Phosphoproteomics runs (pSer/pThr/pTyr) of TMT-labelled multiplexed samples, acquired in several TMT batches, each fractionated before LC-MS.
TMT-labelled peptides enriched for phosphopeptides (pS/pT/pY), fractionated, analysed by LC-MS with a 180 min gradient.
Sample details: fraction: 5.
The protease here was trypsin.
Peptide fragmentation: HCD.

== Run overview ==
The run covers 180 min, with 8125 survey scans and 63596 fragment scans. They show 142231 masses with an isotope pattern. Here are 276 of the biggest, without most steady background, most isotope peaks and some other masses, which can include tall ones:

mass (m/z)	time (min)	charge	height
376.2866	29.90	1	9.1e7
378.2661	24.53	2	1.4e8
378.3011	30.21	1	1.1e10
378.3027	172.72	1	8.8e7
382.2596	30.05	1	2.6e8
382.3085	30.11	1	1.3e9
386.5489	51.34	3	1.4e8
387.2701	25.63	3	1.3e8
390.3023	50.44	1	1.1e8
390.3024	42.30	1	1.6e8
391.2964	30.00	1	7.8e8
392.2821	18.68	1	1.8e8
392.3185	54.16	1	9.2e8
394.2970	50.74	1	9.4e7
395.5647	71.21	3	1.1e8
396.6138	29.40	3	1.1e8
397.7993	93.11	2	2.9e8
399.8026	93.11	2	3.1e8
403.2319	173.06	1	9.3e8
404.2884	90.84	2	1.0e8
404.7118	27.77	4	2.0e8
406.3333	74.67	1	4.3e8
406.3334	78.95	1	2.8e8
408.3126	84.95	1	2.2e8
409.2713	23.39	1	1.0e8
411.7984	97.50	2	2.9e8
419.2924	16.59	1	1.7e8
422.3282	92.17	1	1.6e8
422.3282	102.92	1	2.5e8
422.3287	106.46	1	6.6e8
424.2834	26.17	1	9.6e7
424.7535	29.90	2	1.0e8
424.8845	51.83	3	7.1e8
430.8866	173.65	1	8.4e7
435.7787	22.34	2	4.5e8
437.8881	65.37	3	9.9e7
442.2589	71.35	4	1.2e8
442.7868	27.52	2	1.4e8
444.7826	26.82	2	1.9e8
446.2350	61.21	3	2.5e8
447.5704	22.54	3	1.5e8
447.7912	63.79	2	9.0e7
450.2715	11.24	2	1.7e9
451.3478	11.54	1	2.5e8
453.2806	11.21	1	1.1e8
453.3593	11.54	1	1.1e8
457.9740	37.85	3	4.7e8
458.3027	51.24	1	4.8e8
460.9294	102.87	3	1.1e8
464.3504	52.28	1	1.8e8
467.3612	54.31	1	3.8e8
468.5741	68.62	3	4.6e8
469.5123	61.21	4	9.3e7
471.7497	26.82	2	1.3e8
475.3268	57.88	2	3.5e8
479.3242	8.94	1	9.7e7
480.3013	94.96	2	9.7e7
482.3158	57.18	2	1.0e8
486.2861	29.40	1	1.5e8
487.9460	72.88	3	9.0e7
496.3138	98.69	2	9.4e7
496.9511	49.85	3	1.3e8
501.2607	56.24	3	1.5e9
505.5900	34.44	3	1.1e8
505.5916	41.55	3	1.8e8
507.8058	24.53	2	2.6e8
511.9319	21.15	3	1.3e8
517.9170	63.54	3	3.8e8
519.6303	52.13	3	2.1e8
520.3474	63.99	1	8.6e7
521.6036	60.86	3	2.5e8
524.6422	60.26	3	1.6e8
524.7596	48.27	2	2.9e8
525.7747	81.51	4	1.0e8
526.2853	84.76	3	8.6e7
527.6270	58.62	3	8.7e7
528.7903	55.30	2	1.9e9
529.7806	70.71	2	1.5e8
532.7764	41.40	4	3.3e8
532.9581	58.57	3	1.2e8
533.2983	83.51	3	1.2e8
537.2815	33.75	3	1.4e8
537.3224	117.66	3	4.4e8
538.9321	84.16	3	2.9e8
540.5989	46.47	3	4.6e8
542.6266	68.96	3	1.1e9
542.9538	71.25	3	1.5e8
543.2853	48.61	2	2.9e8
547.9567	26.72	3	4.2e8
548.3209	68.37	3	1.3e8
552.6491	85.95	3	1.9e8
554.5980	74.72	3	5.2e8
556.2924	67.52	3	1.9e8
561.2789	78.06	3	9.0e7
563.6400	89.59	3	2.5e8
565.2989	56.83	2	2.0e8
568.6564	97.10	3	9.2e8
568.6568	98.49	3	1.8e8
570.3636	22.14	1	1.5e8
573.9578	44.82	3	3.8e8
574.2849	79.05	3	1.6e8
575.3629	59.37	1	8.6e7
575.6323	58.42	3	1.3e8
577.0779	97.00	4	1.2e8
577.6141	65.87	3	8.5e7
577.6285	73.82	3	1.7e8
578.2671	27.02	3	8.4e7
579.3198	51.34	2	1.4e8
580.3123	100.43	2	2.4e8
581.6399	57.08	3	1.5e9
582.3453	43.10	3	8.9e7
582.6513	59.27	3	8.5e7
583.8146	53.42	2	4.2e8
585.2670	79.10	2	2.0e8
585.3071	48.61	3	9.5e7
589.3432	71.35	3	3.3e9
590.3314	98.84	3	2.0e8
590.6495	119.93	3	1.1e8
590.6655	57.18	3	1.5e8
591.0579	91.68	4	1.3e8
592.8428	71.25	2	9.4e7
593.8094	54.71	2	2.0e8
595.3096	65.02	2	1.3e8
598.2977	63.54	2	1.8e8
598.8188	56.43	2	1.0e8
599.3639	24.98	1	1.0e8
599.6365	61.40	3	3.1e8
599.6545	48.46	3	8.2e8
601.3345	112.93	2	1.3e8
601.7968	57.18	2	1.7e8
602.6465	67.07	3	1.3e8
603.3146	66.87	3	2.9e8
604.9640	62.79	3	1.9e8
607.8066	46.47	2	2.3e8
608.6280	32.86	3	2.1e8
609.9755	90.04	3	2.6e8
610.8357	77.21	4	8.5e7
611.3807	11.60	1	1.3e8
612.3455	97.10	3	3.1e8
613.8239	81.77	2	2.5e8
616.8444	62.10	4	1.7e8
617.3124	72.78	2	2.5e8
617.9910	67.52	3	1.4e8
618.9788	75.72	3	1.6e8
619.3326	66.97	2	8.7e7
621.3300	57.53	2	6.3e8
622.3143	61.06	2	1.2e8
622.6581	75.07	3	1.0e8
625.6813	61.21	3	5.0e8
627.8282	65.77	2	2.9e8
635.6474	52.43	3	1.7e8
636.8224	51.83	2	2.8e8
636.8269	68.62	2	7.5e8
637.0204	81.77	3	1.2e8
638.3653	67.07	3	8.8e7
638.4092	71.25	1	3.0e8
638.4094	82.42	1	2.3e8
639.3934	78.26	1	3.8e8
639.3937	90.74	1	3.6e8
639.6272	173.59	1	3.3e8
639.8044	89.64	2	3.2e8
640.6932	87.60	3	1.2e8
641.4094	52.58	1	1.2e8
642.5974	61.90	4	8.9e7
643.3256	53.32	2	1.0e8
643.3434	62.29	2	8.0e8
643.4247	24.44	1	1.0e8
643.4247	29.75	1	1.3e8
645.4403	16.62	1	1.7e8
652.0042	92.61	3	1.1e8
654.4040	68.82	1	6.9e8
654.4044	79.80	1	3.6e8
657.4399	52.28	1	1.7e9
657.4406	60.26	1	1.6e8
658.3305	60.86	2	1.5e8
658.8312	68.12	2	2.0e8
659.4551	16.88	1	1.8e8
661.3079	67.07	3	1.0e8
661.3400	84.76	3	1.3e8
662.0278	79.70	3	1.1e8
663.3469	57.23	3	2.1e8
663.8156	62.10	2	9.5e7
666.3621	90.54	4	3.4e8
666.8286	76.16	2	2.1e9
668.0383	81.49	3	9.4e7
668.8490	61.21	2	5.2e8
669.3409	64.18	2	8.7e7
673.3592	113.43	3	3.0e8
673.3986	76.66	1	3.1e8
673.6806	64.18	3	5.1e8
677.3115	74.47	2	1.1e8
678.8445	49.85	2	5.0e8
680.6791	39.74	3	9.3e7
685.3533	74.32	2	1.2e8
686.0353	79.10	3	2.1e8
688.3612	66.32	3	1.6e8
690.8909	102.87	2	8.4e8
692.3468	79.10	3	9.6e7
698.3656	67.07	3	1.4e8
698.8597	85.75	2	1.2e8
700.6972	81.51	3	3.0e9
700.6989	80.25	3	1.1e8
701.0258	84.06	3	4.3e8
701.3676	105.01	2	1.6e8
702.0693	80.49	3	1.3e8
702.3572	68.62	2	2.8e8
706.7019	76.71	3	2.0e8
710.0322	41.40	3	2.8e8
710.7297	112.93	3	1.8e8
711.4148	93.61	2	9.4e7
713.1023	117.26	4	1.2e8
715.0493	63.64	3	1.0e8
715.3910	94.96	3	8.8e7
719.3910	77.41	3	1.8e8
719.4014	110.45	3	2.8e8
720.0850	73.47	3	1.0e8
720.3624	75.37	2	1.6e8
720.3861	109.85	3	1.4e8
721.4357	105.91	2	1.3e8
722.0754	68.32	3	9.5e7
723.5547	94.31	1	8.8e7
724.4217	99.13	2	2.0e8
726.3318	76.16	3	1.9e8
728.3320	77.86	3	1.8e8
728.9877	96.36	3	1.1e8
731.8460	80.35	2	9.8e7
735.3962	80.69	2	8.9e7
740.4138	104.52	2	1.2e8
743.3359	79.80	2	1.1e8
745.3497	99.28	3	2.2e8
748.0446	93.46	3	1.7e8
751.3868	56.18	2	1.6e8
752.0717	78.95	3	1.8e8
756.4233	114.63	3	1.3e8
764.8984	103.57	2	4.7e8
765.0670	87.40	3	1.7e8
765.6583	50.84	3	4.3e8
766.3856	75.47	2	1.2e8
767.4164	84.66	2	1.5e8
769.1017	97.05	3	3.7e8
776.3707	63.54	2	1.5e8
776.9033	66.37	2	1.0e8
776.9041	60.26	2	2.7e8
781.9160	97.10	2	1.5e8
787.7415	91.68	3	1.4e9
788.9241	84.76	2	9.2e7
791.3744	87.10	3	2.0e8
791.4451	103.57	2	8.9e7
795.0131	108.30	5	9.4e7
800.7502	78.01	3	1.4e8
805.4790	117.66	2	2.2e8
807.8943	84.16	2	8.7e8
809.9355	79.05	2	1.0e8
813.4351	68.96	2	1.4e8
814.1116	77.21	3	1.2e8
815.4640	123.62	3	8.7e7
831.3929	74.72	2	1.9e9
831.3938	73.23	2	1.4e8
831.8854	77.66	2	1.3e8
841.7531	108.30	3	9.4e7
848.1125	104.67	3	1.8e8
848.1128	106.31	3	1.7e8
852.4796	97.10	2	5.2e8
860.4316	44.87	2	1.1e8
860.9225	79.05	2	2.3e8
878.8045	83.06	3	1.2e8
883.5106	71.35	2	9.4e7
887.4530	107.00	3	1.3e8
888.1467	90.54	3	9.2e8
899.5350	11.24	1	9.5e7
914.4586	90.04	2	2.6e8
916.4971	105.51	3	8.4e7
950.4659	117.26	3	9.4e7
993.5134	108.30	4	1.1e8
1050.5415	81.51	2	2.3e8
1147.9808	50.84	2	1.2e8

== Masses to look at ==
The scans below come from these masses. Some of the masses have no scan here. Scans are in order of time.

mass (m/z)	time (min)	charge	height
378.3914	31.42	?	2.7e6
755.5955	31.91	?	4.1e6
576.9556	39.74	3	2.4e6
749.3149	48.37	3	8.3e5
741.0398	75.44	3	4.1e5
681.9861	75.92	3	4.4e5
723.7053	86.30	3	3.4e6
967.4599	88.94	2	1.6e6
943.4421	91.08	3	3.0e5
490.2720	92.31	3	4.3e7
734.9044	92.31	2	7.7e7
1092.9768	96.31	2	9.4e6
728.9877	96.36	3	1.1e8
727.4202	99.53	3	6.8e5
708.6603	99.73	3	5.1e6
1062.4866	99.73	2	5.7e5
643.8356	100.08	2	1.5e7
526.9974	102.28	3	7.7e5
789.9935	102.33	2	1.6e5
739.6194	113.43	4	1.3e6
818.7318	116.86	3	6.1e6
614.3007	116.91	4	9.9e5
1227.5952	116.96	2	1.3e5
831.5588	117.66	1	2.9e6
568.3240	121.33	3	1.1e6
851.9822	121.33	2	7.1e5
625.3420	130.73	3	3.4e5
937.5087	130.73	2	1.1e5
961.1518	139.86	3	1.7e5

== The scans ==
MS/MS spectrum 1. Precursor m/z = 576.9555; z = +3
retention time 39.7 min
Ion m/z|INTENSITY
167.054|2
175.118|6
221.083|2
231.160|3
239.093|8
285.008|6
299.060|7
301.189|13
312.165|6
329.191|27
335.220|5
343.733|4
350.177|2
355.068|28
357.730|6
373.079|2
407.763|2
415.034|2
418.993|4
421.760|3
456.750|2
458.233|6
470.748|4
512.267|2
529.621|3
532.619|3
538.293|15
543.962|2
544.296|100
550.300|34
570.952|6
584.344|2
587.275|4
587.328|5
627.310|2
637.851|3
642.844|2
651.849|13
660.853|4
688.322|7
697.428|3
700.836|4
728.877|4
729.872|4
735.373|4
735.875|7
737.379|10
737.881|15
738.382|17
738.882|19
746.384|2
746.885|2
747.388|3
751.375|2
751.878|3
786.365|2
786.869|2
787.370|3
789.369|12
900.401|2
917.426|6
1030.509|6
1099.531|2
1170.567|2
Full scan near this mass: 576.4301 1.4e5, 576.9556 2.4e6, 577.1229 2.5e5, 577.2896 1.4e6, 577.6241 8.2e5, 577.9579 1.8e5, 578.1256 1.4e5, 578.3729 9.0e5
Possible identities:
* (+304.21)-RAS(+79.97)LQTTEEPGR (near certain, 99%)
Interpreted peaks: {"y1": 175.118, "b1++": 231.160, "b3-H3PO4++": 301.189, "y3-NH3": 312.165, "y3": 329.191, "b3++": 350.177, "b4-H3PO4++": 357.730, "b5-H3PO4++": 421.760, "y4": 458.233, "b5++": 470.748, "b6-H2O++": 512.267, "precursor-H3PO4+++": 544.296, "precursor-H2O+++": 570.952, "y5": 587.275, "b8-H3PO4++": 587.328, "b8-H2O++": 627.310, "b9-H3PO4++": 651.849, "y6": 688.322, "b9++": 700.836, "y7": 789.369, "y8-NH3": 900.401, "y8": 917.426, "y9": 1030.509, "y10-H3PO4": 1099.531, "y11-H3PO4": 1170.567}

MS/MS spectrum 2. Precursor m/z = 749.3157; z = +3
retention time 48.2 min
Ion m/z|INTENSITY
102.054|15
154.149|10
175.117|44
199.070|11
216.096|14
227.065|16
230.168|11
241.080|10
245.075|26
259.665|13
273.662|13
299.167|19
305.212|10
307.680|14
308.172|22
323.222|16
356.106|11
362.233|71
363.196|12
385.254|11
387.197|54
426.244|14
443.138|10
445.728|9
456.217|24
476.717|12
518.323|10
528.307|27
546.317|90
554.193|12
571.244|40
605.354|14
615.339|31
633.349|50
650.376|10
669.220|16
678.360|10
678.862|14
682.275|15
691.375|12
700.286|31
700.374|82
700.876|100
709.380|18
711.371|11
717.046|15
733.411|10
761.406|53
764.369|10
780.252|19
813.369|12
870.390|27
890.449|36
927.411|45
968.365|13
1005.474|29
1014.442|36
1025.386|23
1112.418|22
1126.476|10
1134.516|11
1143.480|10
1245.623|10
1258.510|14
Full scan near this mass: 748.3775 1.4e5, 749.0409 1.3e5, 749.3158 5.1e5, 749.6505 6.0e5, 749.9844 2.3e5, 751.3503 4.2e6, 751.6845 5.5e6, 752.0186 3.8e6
Possible identities:
* (+304.21)-GPSSQEDESGGLEDS(+79.97)PDR (near certain, 99%)
Interpreted peaks: {"immonium E": 102.054, "y1": 175.117, "internal SQ": 216.096, "internal ED-H2O": 227.065, "internal ED": 245.075, "cleaved tag": 305.212, "b1": 362.233, "y3": 387.197, "y4-H3PO4": 456.217, "a3": 518.323, "b3-H2O": 528.307, "b3": 546.317, "y4": 554.193, "y5-H3PO4": 571.244, "a4": 605.354, "b4-H2O": 615.339, "b4": 633.349, "y5": 669.220, "y6-H3PO4": 700.286, "a5": 733.411, "b5": 761.406, "y6-H2O": 780.252, "y7-H3PO4": 813.369, "y8-H3PO4": 870.390, "b6": 890.449, "y9-H3PO4": 927.411, "y8": 968.365, "b7": 1005.474, "y10-H3PO4": 1014.442, "y9": 1025.386, "y10": 1112.418, "b8": 1134.516, "y11-H3PO4": 1143.480, "y12-H3PO4": 1258.510}

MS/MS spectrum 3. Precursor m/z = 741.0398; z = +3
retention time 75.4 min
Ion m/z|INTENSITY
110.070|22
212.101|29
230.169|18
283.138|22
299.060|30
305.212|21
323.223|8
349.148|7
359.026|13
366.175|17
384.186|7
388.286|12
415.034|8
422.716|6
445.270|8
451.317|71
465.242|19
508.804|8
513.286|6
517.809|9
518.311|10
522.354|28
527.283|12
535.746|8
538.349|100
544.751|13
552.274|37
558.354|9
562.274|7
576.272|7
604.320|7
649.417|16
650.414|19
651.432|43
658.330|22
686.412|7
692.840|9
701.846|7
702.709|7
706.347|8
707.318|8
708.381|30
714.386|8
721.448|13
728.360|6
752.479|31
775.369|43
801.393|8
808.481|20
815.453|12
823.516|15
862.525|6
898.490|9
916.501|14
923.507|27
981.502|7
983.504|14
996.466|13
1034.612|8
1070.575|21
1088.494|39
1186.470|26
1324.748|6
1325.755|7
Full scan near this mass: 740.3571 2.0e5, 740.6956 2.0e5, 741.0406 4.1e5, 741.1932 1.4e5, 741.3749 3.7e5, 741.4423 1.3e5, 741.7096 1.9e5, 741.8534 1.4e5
Possible identities:
* (+304.21)-AS(+79.97)LQETHFDSAQAK(+304.21) (very likely, 95%)
Interpreted peaks: {"immonium H": 110.070, "cleaved tag": 305.212, "b2-H3PO4": 445.270, "y1": 451.317, "y2": 522.354, "b7-H3PO4++": 527.283, "b3-H3PO4": 558.354, "b7++": 576.272, "y8++": 604.320, "y3": 650.414, "b9-H3PO4++": 658.330, "b4-H3PO4": 686.412, "b10-H3PO4++": 701.846, "b9++": 707.318, "precursor-H3PO4+++": 708.381, "y4": 721.448, "b12-H3PO4++": 801.393, "y5": 808.481, "b5-H3PO4": 815.453, "b6-H3PO4": 916.501, "y6": 923.507, "b6-H2O": 996.466, "y7": 1070.575}

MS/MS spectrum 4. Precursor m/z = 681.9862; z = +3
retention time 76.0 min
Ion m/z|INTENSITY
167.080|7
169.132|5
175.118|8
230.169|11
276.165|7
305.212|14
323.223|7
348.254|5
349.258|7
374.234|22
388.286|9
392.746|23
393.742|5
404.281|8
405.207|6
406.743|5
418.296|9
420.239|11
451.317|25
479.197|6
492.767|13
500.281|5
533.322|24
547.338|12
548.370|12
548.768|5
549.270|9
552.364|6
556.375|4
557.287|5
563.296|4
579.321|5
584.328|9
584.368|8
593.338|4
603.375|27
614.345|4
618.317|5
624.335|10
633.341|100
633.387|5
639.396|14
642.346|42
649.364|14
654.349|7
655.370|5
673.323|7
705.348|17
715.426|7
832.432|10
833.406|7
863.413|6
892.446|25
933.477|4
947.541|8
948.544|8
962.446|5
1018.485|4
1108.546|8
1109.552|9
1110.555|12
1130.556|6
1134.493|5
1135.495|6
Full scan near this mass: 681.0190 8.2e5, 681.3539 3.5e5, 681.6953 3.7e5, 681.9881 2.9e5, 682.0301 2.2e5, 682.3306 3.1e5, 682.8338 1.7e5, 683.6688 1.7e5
Possible identities:
* (+304.21)-LEVS(+79.97)PGDEQSNVETR (near certain, 99%)
Interpreted peaks: {"y1": 175.118, "y2": 276.165, "cleaved tag": 305.212, "y3": 405.207, "b1": 418.296, "b2": 547.338, "y5": 618.317, "y6": 705.348, "b4-H3PO4": 715.426, "y7": 833.406, "b5-H2O": 892.446, "y8": 962.446, "y10": 1134.493, "y10 iso1": 1135.495}

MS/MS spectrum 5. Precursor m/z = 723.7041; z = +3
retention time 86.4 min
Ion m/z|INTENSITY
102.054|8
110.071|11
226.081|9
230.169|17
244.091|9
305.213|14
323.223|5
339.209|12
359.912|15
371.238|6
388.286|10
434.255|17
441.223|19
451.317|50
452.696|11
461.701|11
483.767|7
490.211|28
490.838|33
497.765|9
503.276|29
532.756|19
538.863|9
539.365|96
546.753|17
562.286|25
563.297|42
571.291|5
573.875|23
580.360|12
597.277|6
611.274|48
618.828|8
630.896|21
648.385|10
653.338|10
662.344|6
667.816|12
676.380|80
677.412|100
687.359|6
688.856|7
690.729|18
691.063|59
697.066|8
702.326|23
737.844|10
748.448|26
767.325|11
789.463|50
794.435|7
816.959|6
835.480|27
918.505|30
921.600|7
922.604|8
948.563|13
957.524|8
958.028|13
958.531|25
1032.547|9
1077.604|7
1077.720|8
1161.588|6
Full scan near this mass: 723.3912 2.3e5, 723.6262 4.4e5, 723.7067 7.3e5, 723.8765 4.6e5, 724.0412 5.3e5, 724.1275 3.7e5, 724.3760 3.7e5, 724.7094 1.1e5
Possible identities:
* (+304.21)-ES(+79.97)PSHGLELSAPEK(+304.21) (very likely, 95%)
Interpreted peaks: {"immonium E": 102.054, "immonium H": 110.071, "cleaved tag": 305.213, "y3++": 339.209, "b1": 434.255, "b6-H3PO4++": 441.223, "y1": 451.317, "b5-H2O++": 452.696, "b5++": 461.701, "b6++": 490.211, "b7-H3PO4++": 497.765, "b2-H3PO4": 503.276, "b7++": 546.753, "b8-H3PO4++": 562.286, "y2": 580.360, "b8++": 611.274, "b9-H3PO4++": 618.828, "b10-H3PO4++": 662.344, "b9++": 667.816, "y3": 677.412, "b4-H3PO4": 687.359, "b10-H2O++": 702.326, "b11-H2O++": 737.844, "y4": 748.448, "b4-H2O": 767.325, "y5": 835.480, "y6": 948.563, "y7": 1077.604}

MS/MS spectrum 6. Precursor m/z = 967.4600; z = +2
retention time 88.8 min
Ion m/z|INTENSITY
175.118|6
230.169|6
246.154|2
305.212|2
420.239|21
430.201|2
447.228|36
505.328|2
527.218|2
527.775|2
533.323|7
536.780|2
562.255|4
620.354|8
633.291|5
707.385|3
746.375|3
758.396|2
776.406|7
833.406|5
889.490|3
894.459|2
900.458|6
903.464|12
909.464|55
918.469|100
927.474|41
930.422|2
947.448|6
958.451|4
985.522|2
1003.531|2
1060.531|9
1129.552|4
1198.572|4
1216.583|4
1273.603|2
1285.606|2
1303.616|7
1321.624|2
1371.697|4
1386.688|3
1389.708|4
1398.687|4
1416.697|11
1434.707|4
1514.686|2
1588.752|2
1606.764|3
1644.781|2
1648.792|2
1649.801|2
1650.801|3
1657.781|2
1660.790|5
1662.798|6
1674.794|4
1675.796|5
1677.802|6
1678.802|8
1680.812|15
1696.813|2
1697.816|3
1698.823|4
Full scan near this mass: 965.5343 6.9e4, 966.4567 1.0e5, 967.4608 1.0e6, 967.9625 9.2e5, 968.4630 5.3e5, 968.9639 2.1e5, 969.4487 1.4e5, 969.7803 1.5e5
Possible identities: no peptide assigned

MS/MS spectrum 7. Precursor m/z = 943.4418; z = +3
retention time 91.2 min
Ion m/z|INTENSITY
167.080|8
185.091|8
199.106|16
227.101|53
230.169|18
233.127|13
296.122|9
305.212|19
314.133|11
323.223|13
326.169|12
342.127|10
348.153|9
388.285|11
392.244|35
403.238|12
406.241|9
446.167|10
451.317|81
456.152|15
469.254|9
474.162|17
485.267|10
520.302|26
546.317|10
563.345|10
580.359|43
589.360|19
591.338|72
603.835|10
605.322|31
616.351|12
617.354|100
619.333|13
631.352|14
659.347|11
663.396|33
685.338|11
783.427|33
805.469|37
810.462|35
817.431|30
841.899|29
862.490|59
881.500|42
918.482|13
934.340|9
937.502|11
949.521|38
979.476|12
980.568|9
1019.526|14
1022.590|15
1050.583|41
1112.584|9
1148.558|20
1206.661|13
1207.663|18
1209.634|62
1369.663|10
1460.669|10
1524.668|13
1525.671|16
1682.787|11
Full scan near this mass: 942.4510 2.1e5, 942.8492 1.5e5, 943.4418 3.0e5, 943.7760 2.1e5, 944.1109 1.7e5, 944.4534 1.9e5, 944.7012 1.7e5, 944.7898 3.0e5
Possible identities:
* (+304.21)-SQAPETTM(+15.99)DQDPEVAFT(+79.97)EK(+304.21) (near certain, 99%)
Interpreted peaks: {"cleaved tag": 305.212, "internal PEV": 326.169, "internal DPE": 342.127, "b1": 392.244, "y1": 451.317, "b2": 520.302, "a3": 563.345, "y2": 580.359, "b3": 591.338, "y8-H3PO4++": 603.835, "y3-H3PO4": 663.396, "y4-H3PO4": 810.462, "b5": 817.431, "y5-H3PO4": 881.500, "b6": 918.482, "y5": 979.476, "y6-H3PO4": 980.568, "b7": 1019.526, "b8-H2O": 1148.558, "y8-H3PO4": 1206.661, "y8-H3PO4 iso1": 1207.663, "b11-CH4SO": 1460.669, "b11": 1524.668, "b11 iso1": 1525.671}

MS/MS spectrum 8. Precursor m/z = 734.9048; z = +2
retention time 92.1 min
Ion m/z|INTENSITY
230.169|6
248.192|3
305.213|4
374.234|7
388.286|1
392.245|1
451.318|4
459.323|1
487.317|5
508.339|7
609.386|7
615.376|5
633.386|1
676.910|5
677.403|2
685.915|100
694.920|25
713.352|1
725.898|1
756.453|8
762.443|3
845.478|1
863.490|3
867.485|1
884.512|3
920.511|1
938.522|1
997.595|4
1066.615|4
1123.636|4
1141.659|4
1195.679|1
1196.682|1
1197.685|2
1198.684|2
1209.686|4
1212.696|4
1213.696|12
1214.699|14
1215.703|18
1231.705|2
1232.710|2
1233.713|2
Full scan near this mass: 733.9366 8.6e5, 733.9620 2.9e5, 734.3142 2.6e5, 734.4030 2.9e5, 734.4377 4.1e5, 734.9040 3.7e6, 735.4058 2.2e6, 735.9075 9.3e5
Possible identities:
* (+304.21)-S(+79.97)LQFTGK(+304.21) (near certain, 99%)
Interpreted peaks: {"cleaved tag": 305.213, "y1": 451.318, "b2-H3PO4": 487.317, "y2": 508.339, "y3": 609.386, "b3-H3PO4": 615.376, "precursor-H3PO4++": 685.915, "b3": 713.352, "precursor-H2O++": 725.898, "y4": 756.453, "b4-H3PO4": 762.443, "b5-H3PO4": 863.490, "y5-NH3": 867.485, "y5": 884.512, "b6-H3PO4": 920.511, "y6": 997.595}

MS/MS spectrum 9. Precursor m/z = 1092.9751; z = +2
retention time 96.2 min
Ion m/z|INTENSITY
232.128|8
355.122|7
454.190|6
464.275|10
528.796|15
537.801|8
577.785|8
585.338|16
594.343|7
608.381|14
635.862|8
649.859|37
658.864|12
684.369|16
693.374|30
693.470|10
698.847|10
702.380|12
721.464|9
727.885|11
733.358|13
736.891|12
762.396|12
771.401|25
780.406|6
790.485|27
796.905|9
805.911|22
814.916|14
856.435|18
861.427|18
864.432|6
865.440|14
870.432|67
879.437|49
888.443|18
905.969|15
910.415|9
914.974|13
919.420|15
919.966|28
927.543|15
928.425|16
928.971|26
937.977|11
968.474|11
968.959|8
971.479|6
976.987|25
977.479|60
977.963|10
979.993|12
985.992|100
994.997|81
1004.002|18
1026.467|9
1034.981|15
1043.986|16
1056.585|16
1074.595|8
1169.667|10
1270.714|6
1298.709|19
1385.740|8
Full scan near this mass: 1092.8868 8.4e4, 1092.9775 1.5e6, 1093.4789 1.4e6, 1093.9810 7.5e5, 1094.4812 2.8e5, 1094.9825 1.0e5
Possible identities:
* (+304.21)-FRIS(+79.97)HELESSSS(+79.97)EVN (very likely, 90%)
* (+304.21)-FRIS(+79.97)HELESSS(+79.97)SEVN (long shot, 5%)
Interpreted peaks (best match): {"y2": 232.128, "b7-H3PO4++": 585.338, "b2": 608.381, "b8-H3PO4++": 649.859, "b9-H3PO4++": 693.374, "a3": 693.470, "b8++": 698.847, "b3": 721.464, "b9-H2O++": 733.358, "b10-H3PO4++": 736.891, "b11-H3PO4++": 780.406, "b4-H3PO4": 790.485, "b5-H3PO4": 927.543, "b13-H3PO4++": 928.425, "b14-H3PO4++": 977.963, "precursor-H3PO4++": 1043.986, "b6-H3PO4": 1056.585, "b7-H3PO4": 1169.667, "b8-H3PO4": 1298.709, "b9-H3PO4": 1385.740}

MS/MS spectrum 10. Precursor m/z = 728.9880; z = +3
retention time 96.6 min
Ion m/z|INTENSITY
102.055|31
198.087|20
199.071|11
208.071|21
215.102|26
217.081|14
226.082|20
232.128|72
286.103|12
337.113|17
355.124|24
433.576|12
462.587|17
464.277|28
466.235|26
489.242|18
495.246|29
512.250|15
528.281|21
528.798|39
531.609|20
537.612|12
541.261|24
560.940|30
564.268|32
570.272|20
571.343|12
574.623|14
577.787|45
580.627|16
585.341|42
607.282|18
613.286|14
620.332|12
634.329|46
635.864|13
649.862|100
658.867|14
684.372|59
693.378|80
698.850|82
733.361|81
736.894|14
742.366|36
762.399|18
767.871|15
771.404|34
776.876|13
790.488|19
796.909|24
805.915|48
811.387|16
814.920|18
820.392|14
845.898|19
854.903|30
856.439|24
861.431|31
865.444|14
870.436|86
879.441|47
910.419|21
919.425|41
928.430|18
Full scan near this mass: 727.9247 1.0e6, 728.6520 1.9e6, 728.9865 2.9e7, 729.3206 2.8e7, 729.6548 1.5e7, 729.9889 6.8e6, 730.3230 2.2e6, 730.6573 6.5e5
Possible identities:
* (+304.21)-FRIS(+79.97)HELESSS(+79.97)SEVN (toss-up, 45%)
* (+304.21)-FRIS(+79.97)HELESS(+79.97)SSEVN (long shot, 25%)
* (+304.21)-FRIS(+79.97)HELESSSS(+79.97)EVN (long shot, 5%)
Interpreted peaks (best match): {"immonium E": 102.055, "internal ES-H2O": 199.071, "y2-NH3": 215.102, "internal ES": 217.081, "y2": 232.128, "b5-H3PO4++": 464.277, "b6-H3PO4++": 528.798, "b6++": 577.787, "b7-H3PO4++": 585.341, "b7++": 634.329, "b8-H3PO4++": 649.862, "b9-H3PO4++": 693.378, "b8++": 698.850, "b9-H2O++": 733.361, "b10-H3PO4++": 736.894, "b9++": 742.366, "b10-H2O++": 776.876, "b4-H3PO4": 790.488, "b11-H3PO4++": 820.392, "b13-H3PO4++": 928.430}

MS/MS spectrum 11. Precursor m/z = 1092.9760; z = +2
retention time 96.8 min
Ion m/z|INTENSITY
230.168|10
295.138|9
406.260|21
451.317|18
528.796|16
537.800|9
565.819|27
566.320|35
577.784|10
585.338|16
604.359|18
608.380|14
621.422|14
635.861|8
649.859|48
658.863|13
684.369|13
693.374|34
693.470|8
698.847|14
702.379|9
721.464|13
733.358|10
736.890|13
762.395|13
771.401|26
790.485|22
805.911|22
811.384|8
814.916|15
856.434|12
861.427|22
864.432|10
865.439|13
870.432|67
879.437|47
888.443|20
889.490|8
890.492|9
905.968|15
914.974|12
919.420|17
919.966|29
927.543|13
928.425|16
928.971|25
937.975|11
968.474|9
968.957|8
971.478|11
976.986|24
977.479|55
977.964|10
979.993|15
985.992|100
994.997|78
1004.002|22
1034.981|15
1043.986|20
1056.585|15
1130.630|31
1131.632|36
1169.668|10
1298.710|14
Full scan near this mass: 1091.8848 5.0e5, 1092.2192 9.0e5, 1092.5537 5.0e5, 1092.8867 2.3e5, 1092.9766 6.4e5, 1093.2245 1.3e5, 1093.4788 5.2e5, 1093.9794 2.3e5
Possible identities:
* (+304.21)-FRIS(+79.97)HELESSSS(+79.97)EVN (toss-up, 40%)
* (+304.21)-FRIS(+79.97)HELESSS(+79.97)SEVN (long shot, 15%)
* (+304.21)-FRIS(+79.97)HELES(+79.97)SSSEVN (long shot, 5%)
Interpreted peaks (best match): {"b7-H3PO4++": 585.338, "b2": 608.380, "b8-H3PO4++": 649.859, "b9-H3PO4++": 693.374, "a3": 693.470, "b8++": 698.847, "b3": 721.464, "b9-H2O++": 733.358, "b10-H3PO4++": 736.890, "b4-H3PO4": 790.485, "b5-H3PO4": 927.543, "b13-H3PO4++": 928.425, "b14-H3PO4++": 977.964, "precursor-H3PO4++": 1043.986, "b6-H3PO4": 1056.585, "b7-H3PO4": 1169.668, "b8-H3PO4": 1298.710}

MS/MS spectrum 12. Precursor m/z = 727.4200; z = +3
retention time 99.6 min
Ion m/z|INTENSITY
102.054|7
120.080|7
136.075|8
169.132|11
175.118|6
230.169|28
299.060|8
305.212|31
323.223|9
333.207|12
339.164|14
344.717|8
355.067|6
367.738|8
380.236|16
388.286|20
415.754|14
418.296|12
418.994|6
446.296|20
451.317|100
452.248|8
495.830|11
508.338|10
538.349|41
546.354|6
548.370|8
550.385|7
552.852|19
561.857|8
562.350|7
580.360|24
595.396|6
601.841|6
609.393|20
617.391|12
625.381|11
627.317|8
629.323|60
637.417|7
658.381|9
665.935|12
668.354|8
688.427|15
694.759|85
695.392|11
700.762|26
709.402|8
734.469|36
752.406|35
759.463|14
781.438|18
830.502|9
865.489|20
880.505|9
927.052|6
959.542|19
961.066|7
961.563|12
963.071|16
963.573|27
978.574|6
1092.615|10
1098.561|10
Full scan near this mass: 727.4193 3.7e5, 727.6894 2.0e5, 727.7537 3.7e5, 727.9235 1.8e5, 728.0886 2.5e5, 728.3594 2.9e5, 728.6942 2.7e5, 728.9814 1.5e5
Possible identities:
* (+304.21)-K(+304.21)AT(+79.97)VNLLGDEK(+304.21) (near certain, 98%)
Interpreted peaks: {"immonium E": 102.054, "cleaved tag": 305.212, "b3-H3PO4++": 446.296, "y1": 451.317, "b4-H3PO4++": 495.830, "b5-H3PO4++": 552.852, "y2-H2O": 562.350, "y2": 580.360, "b5++": 601.841, "b6-H3PO4++": 609.393, "b6++": 658.381, "b7-H3PO4++": 665.935, "precursor-H3PO4+++": 694.759, "y3": 695.392, "y4": 752.406, "y5": 865.489, "a3": 961.563, "y6": 978.574, "y7": 1092.615}

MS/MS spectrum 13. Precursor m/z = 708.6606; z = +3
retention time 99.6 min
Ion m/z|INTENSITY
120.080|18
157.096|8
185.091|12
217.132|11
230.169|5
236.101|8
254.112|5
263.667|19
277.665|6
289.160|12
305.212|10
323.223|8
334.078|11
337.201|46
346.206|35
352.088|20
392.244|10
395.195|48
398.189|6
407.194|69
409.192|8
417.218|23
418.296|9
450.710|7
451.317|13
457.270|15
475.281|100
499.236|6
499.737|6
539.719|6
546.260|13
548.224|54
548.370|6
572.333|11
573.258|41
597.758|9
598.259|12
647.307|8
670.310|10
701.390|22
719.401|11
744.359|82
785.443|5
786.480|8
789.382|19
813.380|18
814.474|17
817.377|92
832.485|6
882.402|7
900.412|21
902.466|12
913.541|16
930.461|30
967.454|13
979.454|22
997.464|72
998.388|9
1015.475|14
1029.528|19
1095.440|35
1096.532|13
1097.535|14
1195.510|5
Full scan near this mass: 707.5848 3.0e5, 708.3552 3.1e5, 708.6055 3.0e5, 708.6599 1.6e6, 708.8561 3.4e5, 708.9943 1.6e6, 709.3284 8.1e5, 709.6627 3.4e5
Possible identities:
* (+304.21)-ST(+79.97)PFIVPSS(+79.97)PTEQGGR (near certain, 98%)
Interpreted peaks: {"immonium F": 120.080, "internal PS-CO": 157.096, "internal PS": 185.091, "y3": 289.160, "cleaved tag": 305.212, "internal PSS(+79.97)-H2O": 334.078, "internal PSS(+79.97)": 352.088, "b1": 392.244, "y8-H3PO4++": 407.194, "y4": 417.218, "y9-H3PO4++": 450.710, "b2-H3PO4": 475.281, "y10-H3PO4++": 499.236, "y10-H3PO4++ iso1": 499.737, "y5": 546.260, "y10++": 548.224, "b3-H3PO4": 572.333, "b2": 573.258, "y11++": 597.758, "y11++ iso1": 598.259, "y6": 647.307, "b3": 670.310, "b4-H3PO4": 719.401, "y7": 744.359, "a4": 789.382, "y8-H3PO4": 813.380, "b4": 817.377, "b5-H3PO4": 832.485, "y9-H3PO4": 900.412, "a5": 902.466, "b5": 930.461, "y10-H3PO4": 997.464, "y9": 998.388, "b6": 1029.528, "y10": 1095.440, "y11-H3PO4": 1096.532, "y11-H3PO4 iso1": 1097.535}

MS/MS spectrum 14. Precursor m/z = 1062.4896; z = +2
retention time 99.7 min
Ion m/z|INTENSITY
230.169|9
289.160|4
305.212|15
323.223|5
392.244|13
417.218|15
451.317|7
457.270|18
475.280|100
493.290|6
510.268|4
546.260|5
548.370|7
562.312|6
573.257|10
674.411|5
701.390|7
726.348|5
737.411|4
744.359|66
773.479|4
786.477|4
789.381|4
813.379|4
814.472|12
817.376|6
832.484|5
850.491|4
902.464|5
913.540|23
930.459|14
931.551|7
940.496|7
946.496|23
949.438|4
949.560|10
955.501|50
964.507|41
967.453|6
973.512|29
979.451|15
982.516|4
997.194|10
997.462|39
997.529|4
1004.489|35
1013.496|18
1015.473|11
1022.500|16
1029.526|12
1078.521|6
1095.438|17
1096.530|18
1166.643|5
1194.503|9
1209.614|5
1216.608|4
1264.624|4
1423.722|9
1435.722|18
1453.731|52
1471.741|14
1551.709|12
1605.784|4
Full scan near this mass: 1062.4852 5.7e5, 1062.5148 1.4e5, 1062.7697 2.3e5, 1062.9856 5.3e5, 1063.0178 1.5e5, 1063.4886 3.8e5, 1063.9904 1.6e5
Same neutral mass as scan 13, in a different charge state and at about the same time. Recurring here: scan 13's b4, b5, b6, y3, y4, y5, y7 and y10.
Possible identities:
* (+304.21)-ST(+79.97)PFIVPSS(+79.97)PTEQGGR (very likely, 95%)
Interpreted peaks: {"y3": 289.160, "cleaved tag": 305.212, "b1": 392.244, "y4": 417.218, "b2-H3PO4": 475.280, "y5": 546.260, "b2": 573.257, "y7-H2O": 726.348, "y7": 744.359, "a4": 789.381, "y8-H3PO4": 813.379, "b4": 817.376, "b5-H3PO4": 832.484, "a5": 902.464, "b5": 930.459, "b6-H3PO4": 931.551, "y10-H3PO4": 997.462, "precursor-H3PO4++": 1013.496, "b6": 1029.526, "y10": 1095.438, "y11-H3PO4": 1096.530, "y11": 1194.503, "y12-H3PO4": 1209.614, "y14-H3PO4": 1453.731, "y14": 1551.709}

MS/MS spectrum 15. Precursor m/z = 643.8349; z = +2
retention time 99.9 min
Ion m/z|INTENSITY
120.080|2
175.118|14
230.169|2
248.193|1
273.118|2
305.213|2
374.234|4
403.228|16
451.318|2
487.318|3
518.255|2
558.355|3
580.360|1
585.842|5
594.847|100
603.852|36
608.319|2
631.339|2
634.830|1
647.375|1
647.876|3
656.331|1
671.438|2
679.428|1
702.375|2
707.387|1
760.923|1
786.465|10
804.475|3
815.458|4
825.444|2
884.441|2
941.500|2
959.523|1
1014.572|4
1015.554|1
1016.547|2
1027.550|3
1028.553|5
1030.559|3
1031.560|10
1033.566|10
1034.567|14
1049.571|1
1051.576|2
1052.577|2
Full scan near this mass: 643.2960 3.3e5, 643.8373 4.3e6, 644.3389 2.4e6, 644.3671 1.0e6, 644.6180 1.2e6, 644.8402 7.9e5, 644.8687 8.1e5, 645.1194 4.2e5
Possible identities:
* (+304.21)-S(+79.97)LALDIDR (near certain, 99%)
Interpreted peaks: {"y1": 175.118, "y2-NH3": 273.118, "cleaved tag": 305.213, "y3": 403.228, "b2-H3PO4": 487.318, "y4": 518.255, "b3-H3PO4": 558.355, "precursor-H3PO4++": 594.847, "y5": 631.339, "precursor-H2O++": 634.830, "b3": 656.331, "b4-H3PO4": 671.438, "y6": 702.375, "b5-H3PO4": 786.465, "y7": 815.458, "b5": 884.441, "b7-H3PO4": 1014.572}

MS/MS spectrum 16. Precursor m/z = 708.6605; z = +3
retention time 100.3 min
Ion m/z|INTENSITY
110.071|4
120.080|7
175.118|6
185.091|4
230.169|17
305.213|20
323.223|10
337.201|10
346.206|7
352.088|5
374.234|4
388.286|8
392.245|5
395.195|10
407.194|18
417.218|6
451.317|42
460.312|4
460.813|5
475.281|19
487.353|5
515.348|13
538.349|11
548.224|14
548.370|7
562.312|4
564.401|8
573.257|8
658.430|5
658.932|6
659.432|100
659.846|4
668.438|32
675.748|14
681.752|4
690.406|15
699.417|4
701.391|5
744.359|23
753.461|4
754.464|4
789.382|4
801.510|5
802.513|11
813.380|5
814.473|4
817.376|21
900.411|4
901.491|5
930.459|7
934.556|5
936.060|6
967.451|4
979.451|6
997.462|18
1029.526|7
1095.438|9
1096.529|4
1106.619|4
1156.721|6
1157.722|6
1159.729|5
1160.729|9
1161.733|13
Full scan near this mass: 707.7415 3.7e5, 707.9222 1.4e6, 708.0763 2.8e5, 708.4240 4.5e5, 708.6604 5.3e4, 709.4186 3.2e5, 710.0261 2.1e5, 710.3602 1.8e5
The same precursor as scan 13. Recurring here: that scan's b2, b4, b5, b6, y4, y7, y10 and y10++.
Possible identities:
* (+304.21)-ST(+79.97)PFIVPSS(+79.97)PTEQGGR (very likely, 95%)
Interpreted peaks: {"immonium F": 120.080, "y1": 175.118, "cleaved tag": 305.213, "internal PSS(+79.97)": 352.088, "b1": 392.245, "y8-H3PO4++": 407.194, "y4": 417.218, "b2-H3PO4": 475.281, "y10++": 548.224, "b2": 573.257, "y7": 744.359, "a4": 789.382, "y8-H3PO4": 813.380, "b4": 817.376, "y9-H3PO4": 900.411, "b5": 930.459, "y10-H3PO4": 997.462, "b6": 1029.526, "y10": 1095.438, "y11-H3PO4": 1096.529}

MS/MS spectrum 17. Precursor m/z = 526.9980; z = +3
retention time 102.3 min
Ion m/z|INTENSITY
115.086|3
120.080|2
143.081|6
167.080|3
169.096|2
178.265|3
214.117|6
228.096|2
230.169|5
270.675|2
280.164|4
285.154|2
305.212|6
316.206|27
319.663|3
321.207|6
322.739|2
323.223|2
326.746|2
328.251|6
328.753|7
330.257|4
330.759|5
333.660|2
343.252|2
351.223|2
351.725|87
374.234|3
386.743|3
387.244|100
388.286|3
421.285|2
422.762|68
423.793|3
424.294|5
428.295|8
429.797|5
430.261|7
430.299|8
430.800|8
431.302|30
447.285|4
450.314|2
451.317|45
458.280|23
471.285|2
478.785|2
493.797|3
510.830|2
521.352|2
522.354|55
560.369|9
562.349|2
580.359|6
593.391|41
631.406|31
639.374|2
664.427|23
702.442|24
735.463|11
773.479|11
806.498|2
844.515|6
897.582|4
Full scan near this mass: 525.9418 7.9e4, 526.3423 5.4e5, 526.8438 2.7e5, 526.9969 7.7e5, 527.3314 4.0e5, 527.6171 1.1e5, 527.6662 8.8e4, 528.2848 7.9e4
Possible identities:
* (+304.21)-AAIAAAAAAAAK(+304.21) (near certain, 99%)
Interpreted peaks: {"internal AAA": 214.117, "internal AAAA": 285.154, "cleaved tag": 305.212, "b2": 447.285, "y1": 451.317, "y2": 522.354, "b3": 560.369, "y3": 593.391, "b4": 631.406, "y4": 664.427, "b5": 702.442, "y5": 735.463, "b6": 773.479, "y6": 806.498, "b7": 844.515}

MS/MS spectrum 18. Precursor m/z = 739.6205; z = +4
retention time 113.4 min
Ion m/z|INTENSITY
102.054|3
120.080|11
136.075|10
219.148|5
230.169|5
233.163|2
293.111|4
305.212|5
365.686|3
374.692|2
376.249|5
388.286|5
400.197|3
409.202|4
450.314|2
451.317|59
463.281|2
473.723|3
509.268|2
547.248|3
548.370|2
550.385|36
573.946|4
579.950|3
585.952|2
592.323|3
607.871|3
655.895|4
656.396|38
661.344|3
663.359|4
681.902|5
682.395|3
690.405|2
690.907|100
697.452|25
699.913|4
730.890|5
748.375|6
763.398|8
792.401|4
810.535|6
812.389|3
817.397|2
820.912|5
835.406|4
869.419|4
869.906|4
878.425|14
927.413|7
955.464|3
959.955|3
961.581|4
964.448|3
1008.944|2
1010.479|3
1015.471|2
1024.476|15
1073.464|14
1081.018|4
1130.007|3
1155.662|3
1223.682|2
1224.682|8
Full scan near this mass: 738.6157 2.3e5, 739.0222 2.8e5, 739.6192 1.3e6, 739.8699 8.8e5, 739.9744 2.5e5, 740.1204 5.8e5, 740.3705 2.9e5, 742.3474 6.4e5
Possible identities:
* (+304.21)-ASES(+79.97)SSEEK(+304.21)DDYEIFVK(+304.21) (likely, 70%)
* (+304.21)-ASESS(+79.97)SEEK(+304.21)DDYEIFVK(+304.21) (long shot, 30%)
Interpreted peaks (best match): {"immonium E": 102.054, "immonium F": 120.080, "immonium Y": 136.075, "internal YE": 293.111, "cleaved tag": 305.212, "b1": 376.249, "y1": 451.317, "b2": 463.281, "y2": 550.385, "b3": 592.323, "b4-H3PO4": 661.344, "internal K(+304.21)DD": 663.359, "y3": 697.452, "b5-H3PO4": 748.375, "b9-H3PO4++": 763.398, "internal EK(+304.21)DD": 792.401, "y4": 810.535, "b9++": 812.389, "b10-H3PO4++": 820.912, "b6-H3PO4": 835.406, "b10++": 869.906, "b11-H3PO4++": 878.425, "b11++": 927.413, "b12-H3PO4++": 959.955, "b7-H3PO4": 964.448, "b12++": 1008.944, "b13-H3PO4++": 1024.476, "b13++": 1073.464, "b14-H3PO4++": 1081.018, "b14++": 1130.007}

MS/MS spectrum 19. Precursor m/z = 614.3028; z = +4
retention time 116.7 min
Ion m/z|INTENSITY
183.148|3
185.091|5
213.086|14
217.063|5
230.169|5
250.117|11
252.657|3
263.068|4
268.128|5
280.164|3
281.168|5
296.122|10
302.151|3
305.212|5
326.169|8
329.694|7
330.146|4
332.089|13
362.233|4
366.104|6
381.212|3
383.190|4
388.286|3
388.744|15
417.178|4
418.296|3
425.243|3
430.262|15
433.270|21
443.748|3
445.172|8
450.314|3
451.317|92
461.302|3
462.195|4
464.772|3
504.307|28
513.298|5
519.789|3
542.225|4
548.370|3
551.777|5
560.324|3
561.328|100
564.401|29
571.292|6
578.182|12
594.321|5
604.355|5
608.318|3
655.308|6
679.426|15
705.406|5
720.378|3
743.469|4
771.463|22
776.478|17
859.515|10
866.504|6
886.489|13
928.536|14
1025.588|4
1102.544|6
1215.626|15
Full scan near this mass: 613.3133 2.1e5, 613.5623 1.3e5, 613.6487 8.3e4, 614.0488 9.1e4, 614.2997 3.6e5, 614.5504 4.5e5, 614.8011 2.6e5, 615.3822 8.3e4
Possible identities:
* (+304.21)-GAAGPLDM(+15.99)S(+79.97)LPST(+79.97)PDIK(+304.21) (very likely, 95%)
Interpreted peaks: {"internal PS": 185.091, "internal PD": 213.086, "internal DM(+15.99)": 263.068, "cleaved tag": 305.212, "internal PLD": 326.169, "b1": 362.233, "internal PST(+79.97)": 366.104, "internal GPLD": 383.190, "y4++": 388.744, "y5-H3PO4++": 430.262, "b2": 433.270, "y1": 451.317, "b3": 504.307, "b4": 561.328, "y2": 564.401, "y7++": 571.292, "internal PST(+79.97)PD": 578.182, "y3": 679.426, "a6": 743.469, "b6": 771.463, "y4": 776.478, "y5-H3PO4": 859.515, "b7": 886.489, "b9-H3PO4": 1102.544, "b10-H3PO4": 1215.626}

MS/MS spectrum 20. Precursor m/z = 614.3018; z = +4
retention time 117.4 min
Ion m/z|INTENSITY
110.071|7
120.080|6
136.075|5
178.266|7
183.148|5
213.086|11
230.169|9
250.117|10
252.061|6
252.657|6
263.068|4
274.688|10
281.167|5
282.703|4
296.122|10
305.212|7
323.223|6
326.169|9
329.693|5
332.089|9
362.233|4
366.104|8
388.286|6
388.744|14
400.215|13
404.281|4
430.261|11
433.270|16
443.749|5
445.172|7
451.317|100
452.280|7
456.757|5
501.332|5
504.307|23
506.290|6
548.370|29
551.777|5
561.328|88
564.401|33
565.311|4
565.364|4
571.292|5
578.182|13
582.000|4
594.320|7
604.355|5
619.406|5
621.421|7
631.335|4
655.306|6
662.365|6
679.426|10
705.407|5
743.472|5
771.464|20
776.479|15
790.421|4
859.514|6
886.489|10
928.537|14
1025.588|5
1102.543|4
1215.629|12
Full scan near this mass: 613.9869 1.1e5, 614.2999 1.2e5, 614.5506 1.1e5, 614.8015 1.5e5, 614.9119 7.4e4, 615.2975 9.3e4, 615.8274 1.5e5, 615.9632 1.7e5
The same precursor as scan 19. Recurring here: scan 19's b6, b7, y1, y2, y3, y4, y4++ and y7++.
Possible identities:
* (+304.21)-GAAGPLDM(+15.99)S(+79.97)LPST(+79.97)PDIK(+304.21) (very likely, 95%)
Interpreted peaks: {"internal PD": 213.086, "internal DM(+15.99)": 263.068, "y2++": 282.703, "cleaved tag": 305.212, "internal PLD": 326.169, "b1": 362.233, "internal PST(+79.97)": 366.104, "y4++": 388.744, "y5-H3PO4++": 430.261, "b2": 433.270, "y1": 451.317, "b3": 504.307, "b4": 561.328, "y2": 564.401, "y7++": 571.292, "internal PST(+79.97)PD": 578.182, "y3": 679.426, "a6": 743.472, "b6": 771.464, "y4": 776.479, "y5-H3PO4": 859.514, "b7": 886.489, "b9-H3PO4": 1102.543, "b10-H3PO4": 1215.629}

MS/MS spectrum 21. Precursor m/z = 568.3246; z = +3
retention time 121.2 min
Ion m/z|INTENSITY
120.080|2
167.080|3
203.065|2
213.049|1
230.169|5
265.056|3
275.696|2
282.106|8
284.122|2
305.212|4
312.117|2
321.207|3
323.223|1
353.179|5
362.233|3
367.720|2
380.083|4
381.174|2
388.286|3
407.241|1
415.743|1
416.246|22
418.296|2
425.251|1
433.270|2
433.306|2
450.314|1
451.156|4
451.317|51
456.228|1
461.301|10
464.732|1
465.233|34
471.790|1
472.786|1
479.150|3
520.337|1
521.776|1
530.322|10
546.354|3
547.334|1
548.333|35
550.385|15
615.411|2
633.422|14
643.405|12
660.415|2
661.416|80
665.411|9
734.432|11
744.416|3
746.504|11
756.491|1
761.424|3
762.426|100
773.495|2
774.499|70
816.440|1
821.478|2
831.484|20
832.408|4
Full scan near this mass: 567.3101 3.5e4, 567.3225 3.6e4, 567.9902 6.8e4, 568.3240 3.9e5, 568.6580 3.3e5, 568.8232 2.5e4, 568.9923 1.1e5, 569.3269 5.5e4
Possible identities:
* (+304.21)-GVSLLPS(+79.97)DVK(+304.21) (near certain, 99%)
Interpreted peaks: {"internal PS(+79.97)": 265.056, "y2++": 275.696, "cleaved tag": 305.212, "b1": 362.233, "y4-H3PO4++": 367.720, "internal PS(+79.97)D": 380.083, "y5-H3PO4++": 416.246, "a2": 433.306, "y1": 451.317, "y5-H2O++": 456.228, "b2": 461.301, "y5++": 465.233, "y6-H3PO4++": 472.786, "internal PS(+79.97)DV": 479.150, "a3": 520.337, "y6++": 521.776, "b3-H2O": 530.322, "b3": 548.333, "y2": 550.385, "a4": 633.422, "b4-H2O": 643.405, "b4": 661.416, "y3": 665.411, "y4-H3PO4": 734.432, "a5": 746.504, "b5-H2O": 756.491, "b5": 774.499, "y5-H3PO4": 831.484, "y4": 832.408}

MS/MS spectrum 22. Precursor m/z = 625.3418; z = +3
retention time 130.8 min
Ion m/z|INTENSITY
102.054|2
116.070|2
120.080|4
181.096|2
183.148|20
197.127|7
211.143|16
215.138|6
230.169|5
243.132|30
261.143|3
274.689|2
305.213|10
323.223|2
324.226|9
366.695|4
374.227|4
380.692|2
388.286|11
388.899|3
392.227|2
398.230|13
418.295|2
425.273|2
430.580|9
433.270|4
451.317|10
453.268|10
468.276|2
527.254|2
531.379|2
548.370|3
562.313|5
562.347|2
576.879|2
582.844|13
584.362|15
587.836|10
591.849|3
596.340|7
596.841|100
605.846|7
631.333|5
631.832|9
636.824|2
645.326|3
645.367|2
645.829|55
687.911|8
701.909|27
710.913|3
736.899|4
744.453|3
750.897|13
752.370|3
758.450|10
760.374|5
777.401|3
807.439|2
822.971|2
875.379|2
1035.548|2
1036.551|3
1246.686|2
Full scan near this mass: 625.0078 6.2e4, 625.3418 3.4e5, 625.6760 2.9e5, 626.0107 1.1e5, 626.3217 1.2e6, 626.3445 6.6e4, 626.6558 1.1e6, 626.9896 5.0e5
Possible identities:
* (+304.21)-QES(+79.97)EK(+304.21)PLLEL (near certain, 99%)
Interpreted peaks: {"immonium E": 102.054, "internal PL-CO": 183.148, "internal PL": 211.143, "y2-H2O": 243.132, "y2": 261.143, "cleaved tag": 305.213, "internal PLL": 324.226, "y3": 374.227, "b1": 433.270, "internal PLLE": 453.268, "b2": 562.313, "internal EK(+304.21)": 562.347, "y5": 584.362, "b5-H3PO4++": 596.841, "b3-H3PO4": 631.333, "b5-H2O++": 636.824, "b6-H3PO4++": 645.367, "b5++": 645.829, "b7-H3PO4++": 701.909, "b7++": 750.897, "b8-H3PO4++": 758.450, "b4-H3PO4": 760.374, "b8++": 807.439, "b9-H3PO4++": 822.971}

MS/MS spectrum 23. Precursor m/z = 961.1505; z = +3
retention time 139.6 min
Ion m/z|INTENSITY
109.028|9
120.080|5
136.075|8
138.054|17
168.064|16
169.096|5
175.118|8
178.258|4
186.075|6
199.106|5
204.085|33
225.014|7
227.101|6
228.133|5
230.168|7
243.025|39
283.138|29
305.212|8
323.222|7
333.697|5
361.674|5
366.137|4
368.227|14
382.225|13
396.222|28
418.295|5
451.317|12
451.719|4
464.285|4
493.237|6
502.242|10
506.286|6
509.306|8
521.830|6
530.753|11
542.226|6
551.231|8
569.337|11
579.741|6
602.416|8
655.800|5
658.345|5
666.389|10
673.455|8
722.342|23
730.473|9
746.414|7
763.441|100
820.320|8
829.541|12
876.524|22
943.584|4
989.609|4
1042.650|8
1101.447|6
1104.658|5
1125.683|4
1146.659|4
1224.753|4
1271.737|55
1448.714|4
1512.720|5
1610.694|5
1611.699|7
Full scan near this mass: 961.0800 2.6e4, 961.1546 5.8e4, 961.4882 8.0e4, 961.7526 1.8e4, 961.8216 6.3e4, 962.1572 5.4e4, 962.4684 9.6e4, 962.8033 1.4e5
Possible identities:
* (+304.21)-SNS(+79.97)M(+15.99)PTTGYSAIPANIIPPPPSLR (likely, 80%)
* (+304.21)-S(+79.97)NSM(+15.99)PTTGYSAIPANIIPPPPSLR (long shot, 10%)
Interpreted peaks (best match): {"immonium Y": 136.075, "internal PA": 169.096, "y1": 175.118, "internal PT": 199.106, "y4-NH3++": 228.133, "internal PAN": 283.138, "cleaved tag": 305.212, "y6++": 333.697, "y7++": 382.225, "internal IPAN": 396.222, "b2": 506.286, "internal PANII": 509.306, "y5": 569.337, "y6": 666.389, "b4-H3PO4": 722.342, "y7-NH3": 746.414, "y7": 763.441, "b4": 820.320, "y8": 876.524, "y9": 989.609, "b7-H2O": 1101.447, "y12": 1271.737, "b12-H3PO4": 1512.720, "b12": 1610.694, "b12 iso1": 1611.699}

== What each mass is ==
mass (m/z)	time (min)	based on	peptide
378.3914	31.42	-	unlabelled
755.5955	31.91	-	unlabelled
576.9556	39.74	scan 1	(+304.21)-RAS(+79.97)LQTTEEPGR
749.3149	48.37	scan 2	(+304.21)-GPSSQEDESGGLEDS(+79.97)PDR
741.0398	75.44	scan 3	(+304.21)-AS(+79.97)LQETHFDSAQAK(+304.21)
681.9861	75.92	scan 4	(+304.21)-LEVS(+79.97)PGDEQSNVETR
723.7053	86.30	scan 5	(+304.21)-ES(+79.97)PSHGLELSAPEK(+304.21)
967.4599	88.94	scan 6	unlabelled
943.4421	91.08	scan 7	(+304.21)-SQAPETTM(+15.99)DQDPEVAFT(+79.97)EK(+304.21)
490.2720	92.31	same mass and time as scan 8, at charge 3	(+304.21)-S(+79.97)LQFTGK(+304.21)
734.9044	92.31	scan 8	(+304.21)-S(+79.97)LQFTGK(+304.21)
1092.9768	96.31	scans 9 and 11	(+304.21)-FRIS(+79.97)HELESSSS(+79.97)EVN (site uncertain)
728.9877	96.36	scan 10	(+304.21)-FRIS(+79.97)HELESSS(+79.97)SEVN (only a guess)
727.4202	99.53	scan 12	(+304.21)-K(+304.21)AT(+79.97)VNLLGDEK(+304.21)
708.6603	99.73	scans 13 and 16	(+304.21)-ST(+79.97)PFIVPSS(+79.97)PTEQGGR
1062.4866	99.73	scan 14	(+304.21)-ST(+79.97)PFIVPSS(+79.97)PTEQGGR
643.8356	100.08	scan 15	(+304.21)-S(+79.97)LALDIDR
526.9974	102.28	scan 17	(+304.21)-AAIAAAAAAAAK(+304.21)
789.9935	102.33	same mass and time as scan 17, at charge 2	(+304.21)-AAIAAAAAAAAK(+304.21)
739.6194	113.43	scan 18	(+304.21)-ASES(+79.97)SSEEK(+304.21)DDYEIFVK(+304.21) (site uncertain)
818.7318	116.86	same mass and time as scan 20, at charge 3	(+304.21)-GAAGPLDM(+15.99)S(+79.97)LPST(+79.97)PDIK(+304.21)
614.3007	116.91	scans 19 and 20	(+304.21)-GAAGPLDM(+15.99)S(+79.97)LPST(+79.97)PDIK(+304.21)
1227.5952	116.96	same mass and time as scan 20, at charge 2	(+304.21)-GAAGPLDM(+15.99)S(+79.97)LPST(+79.97)PDIK(+304.21)
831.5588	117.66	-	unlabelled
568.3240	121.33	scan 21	(+304.21)-GVSLLPS(+79.97)DVK(+304.21)
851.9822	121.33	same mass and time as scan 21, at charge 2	(+304.21)-GVSLLPS(+79.97)DVK(+304.21)
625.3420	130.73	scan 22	(+304.21)-QES(+79.97)EK(+304.21)PLLEL
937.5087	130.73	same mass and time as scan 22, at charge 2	(+304.21)-QES(+79.97)EK(+304.21)PLLEL
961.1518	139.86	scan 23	(+304.21)-SNS(+79.97)M(+15.99)PTTGYSAIPANIIPPPPSLR (site uncertain)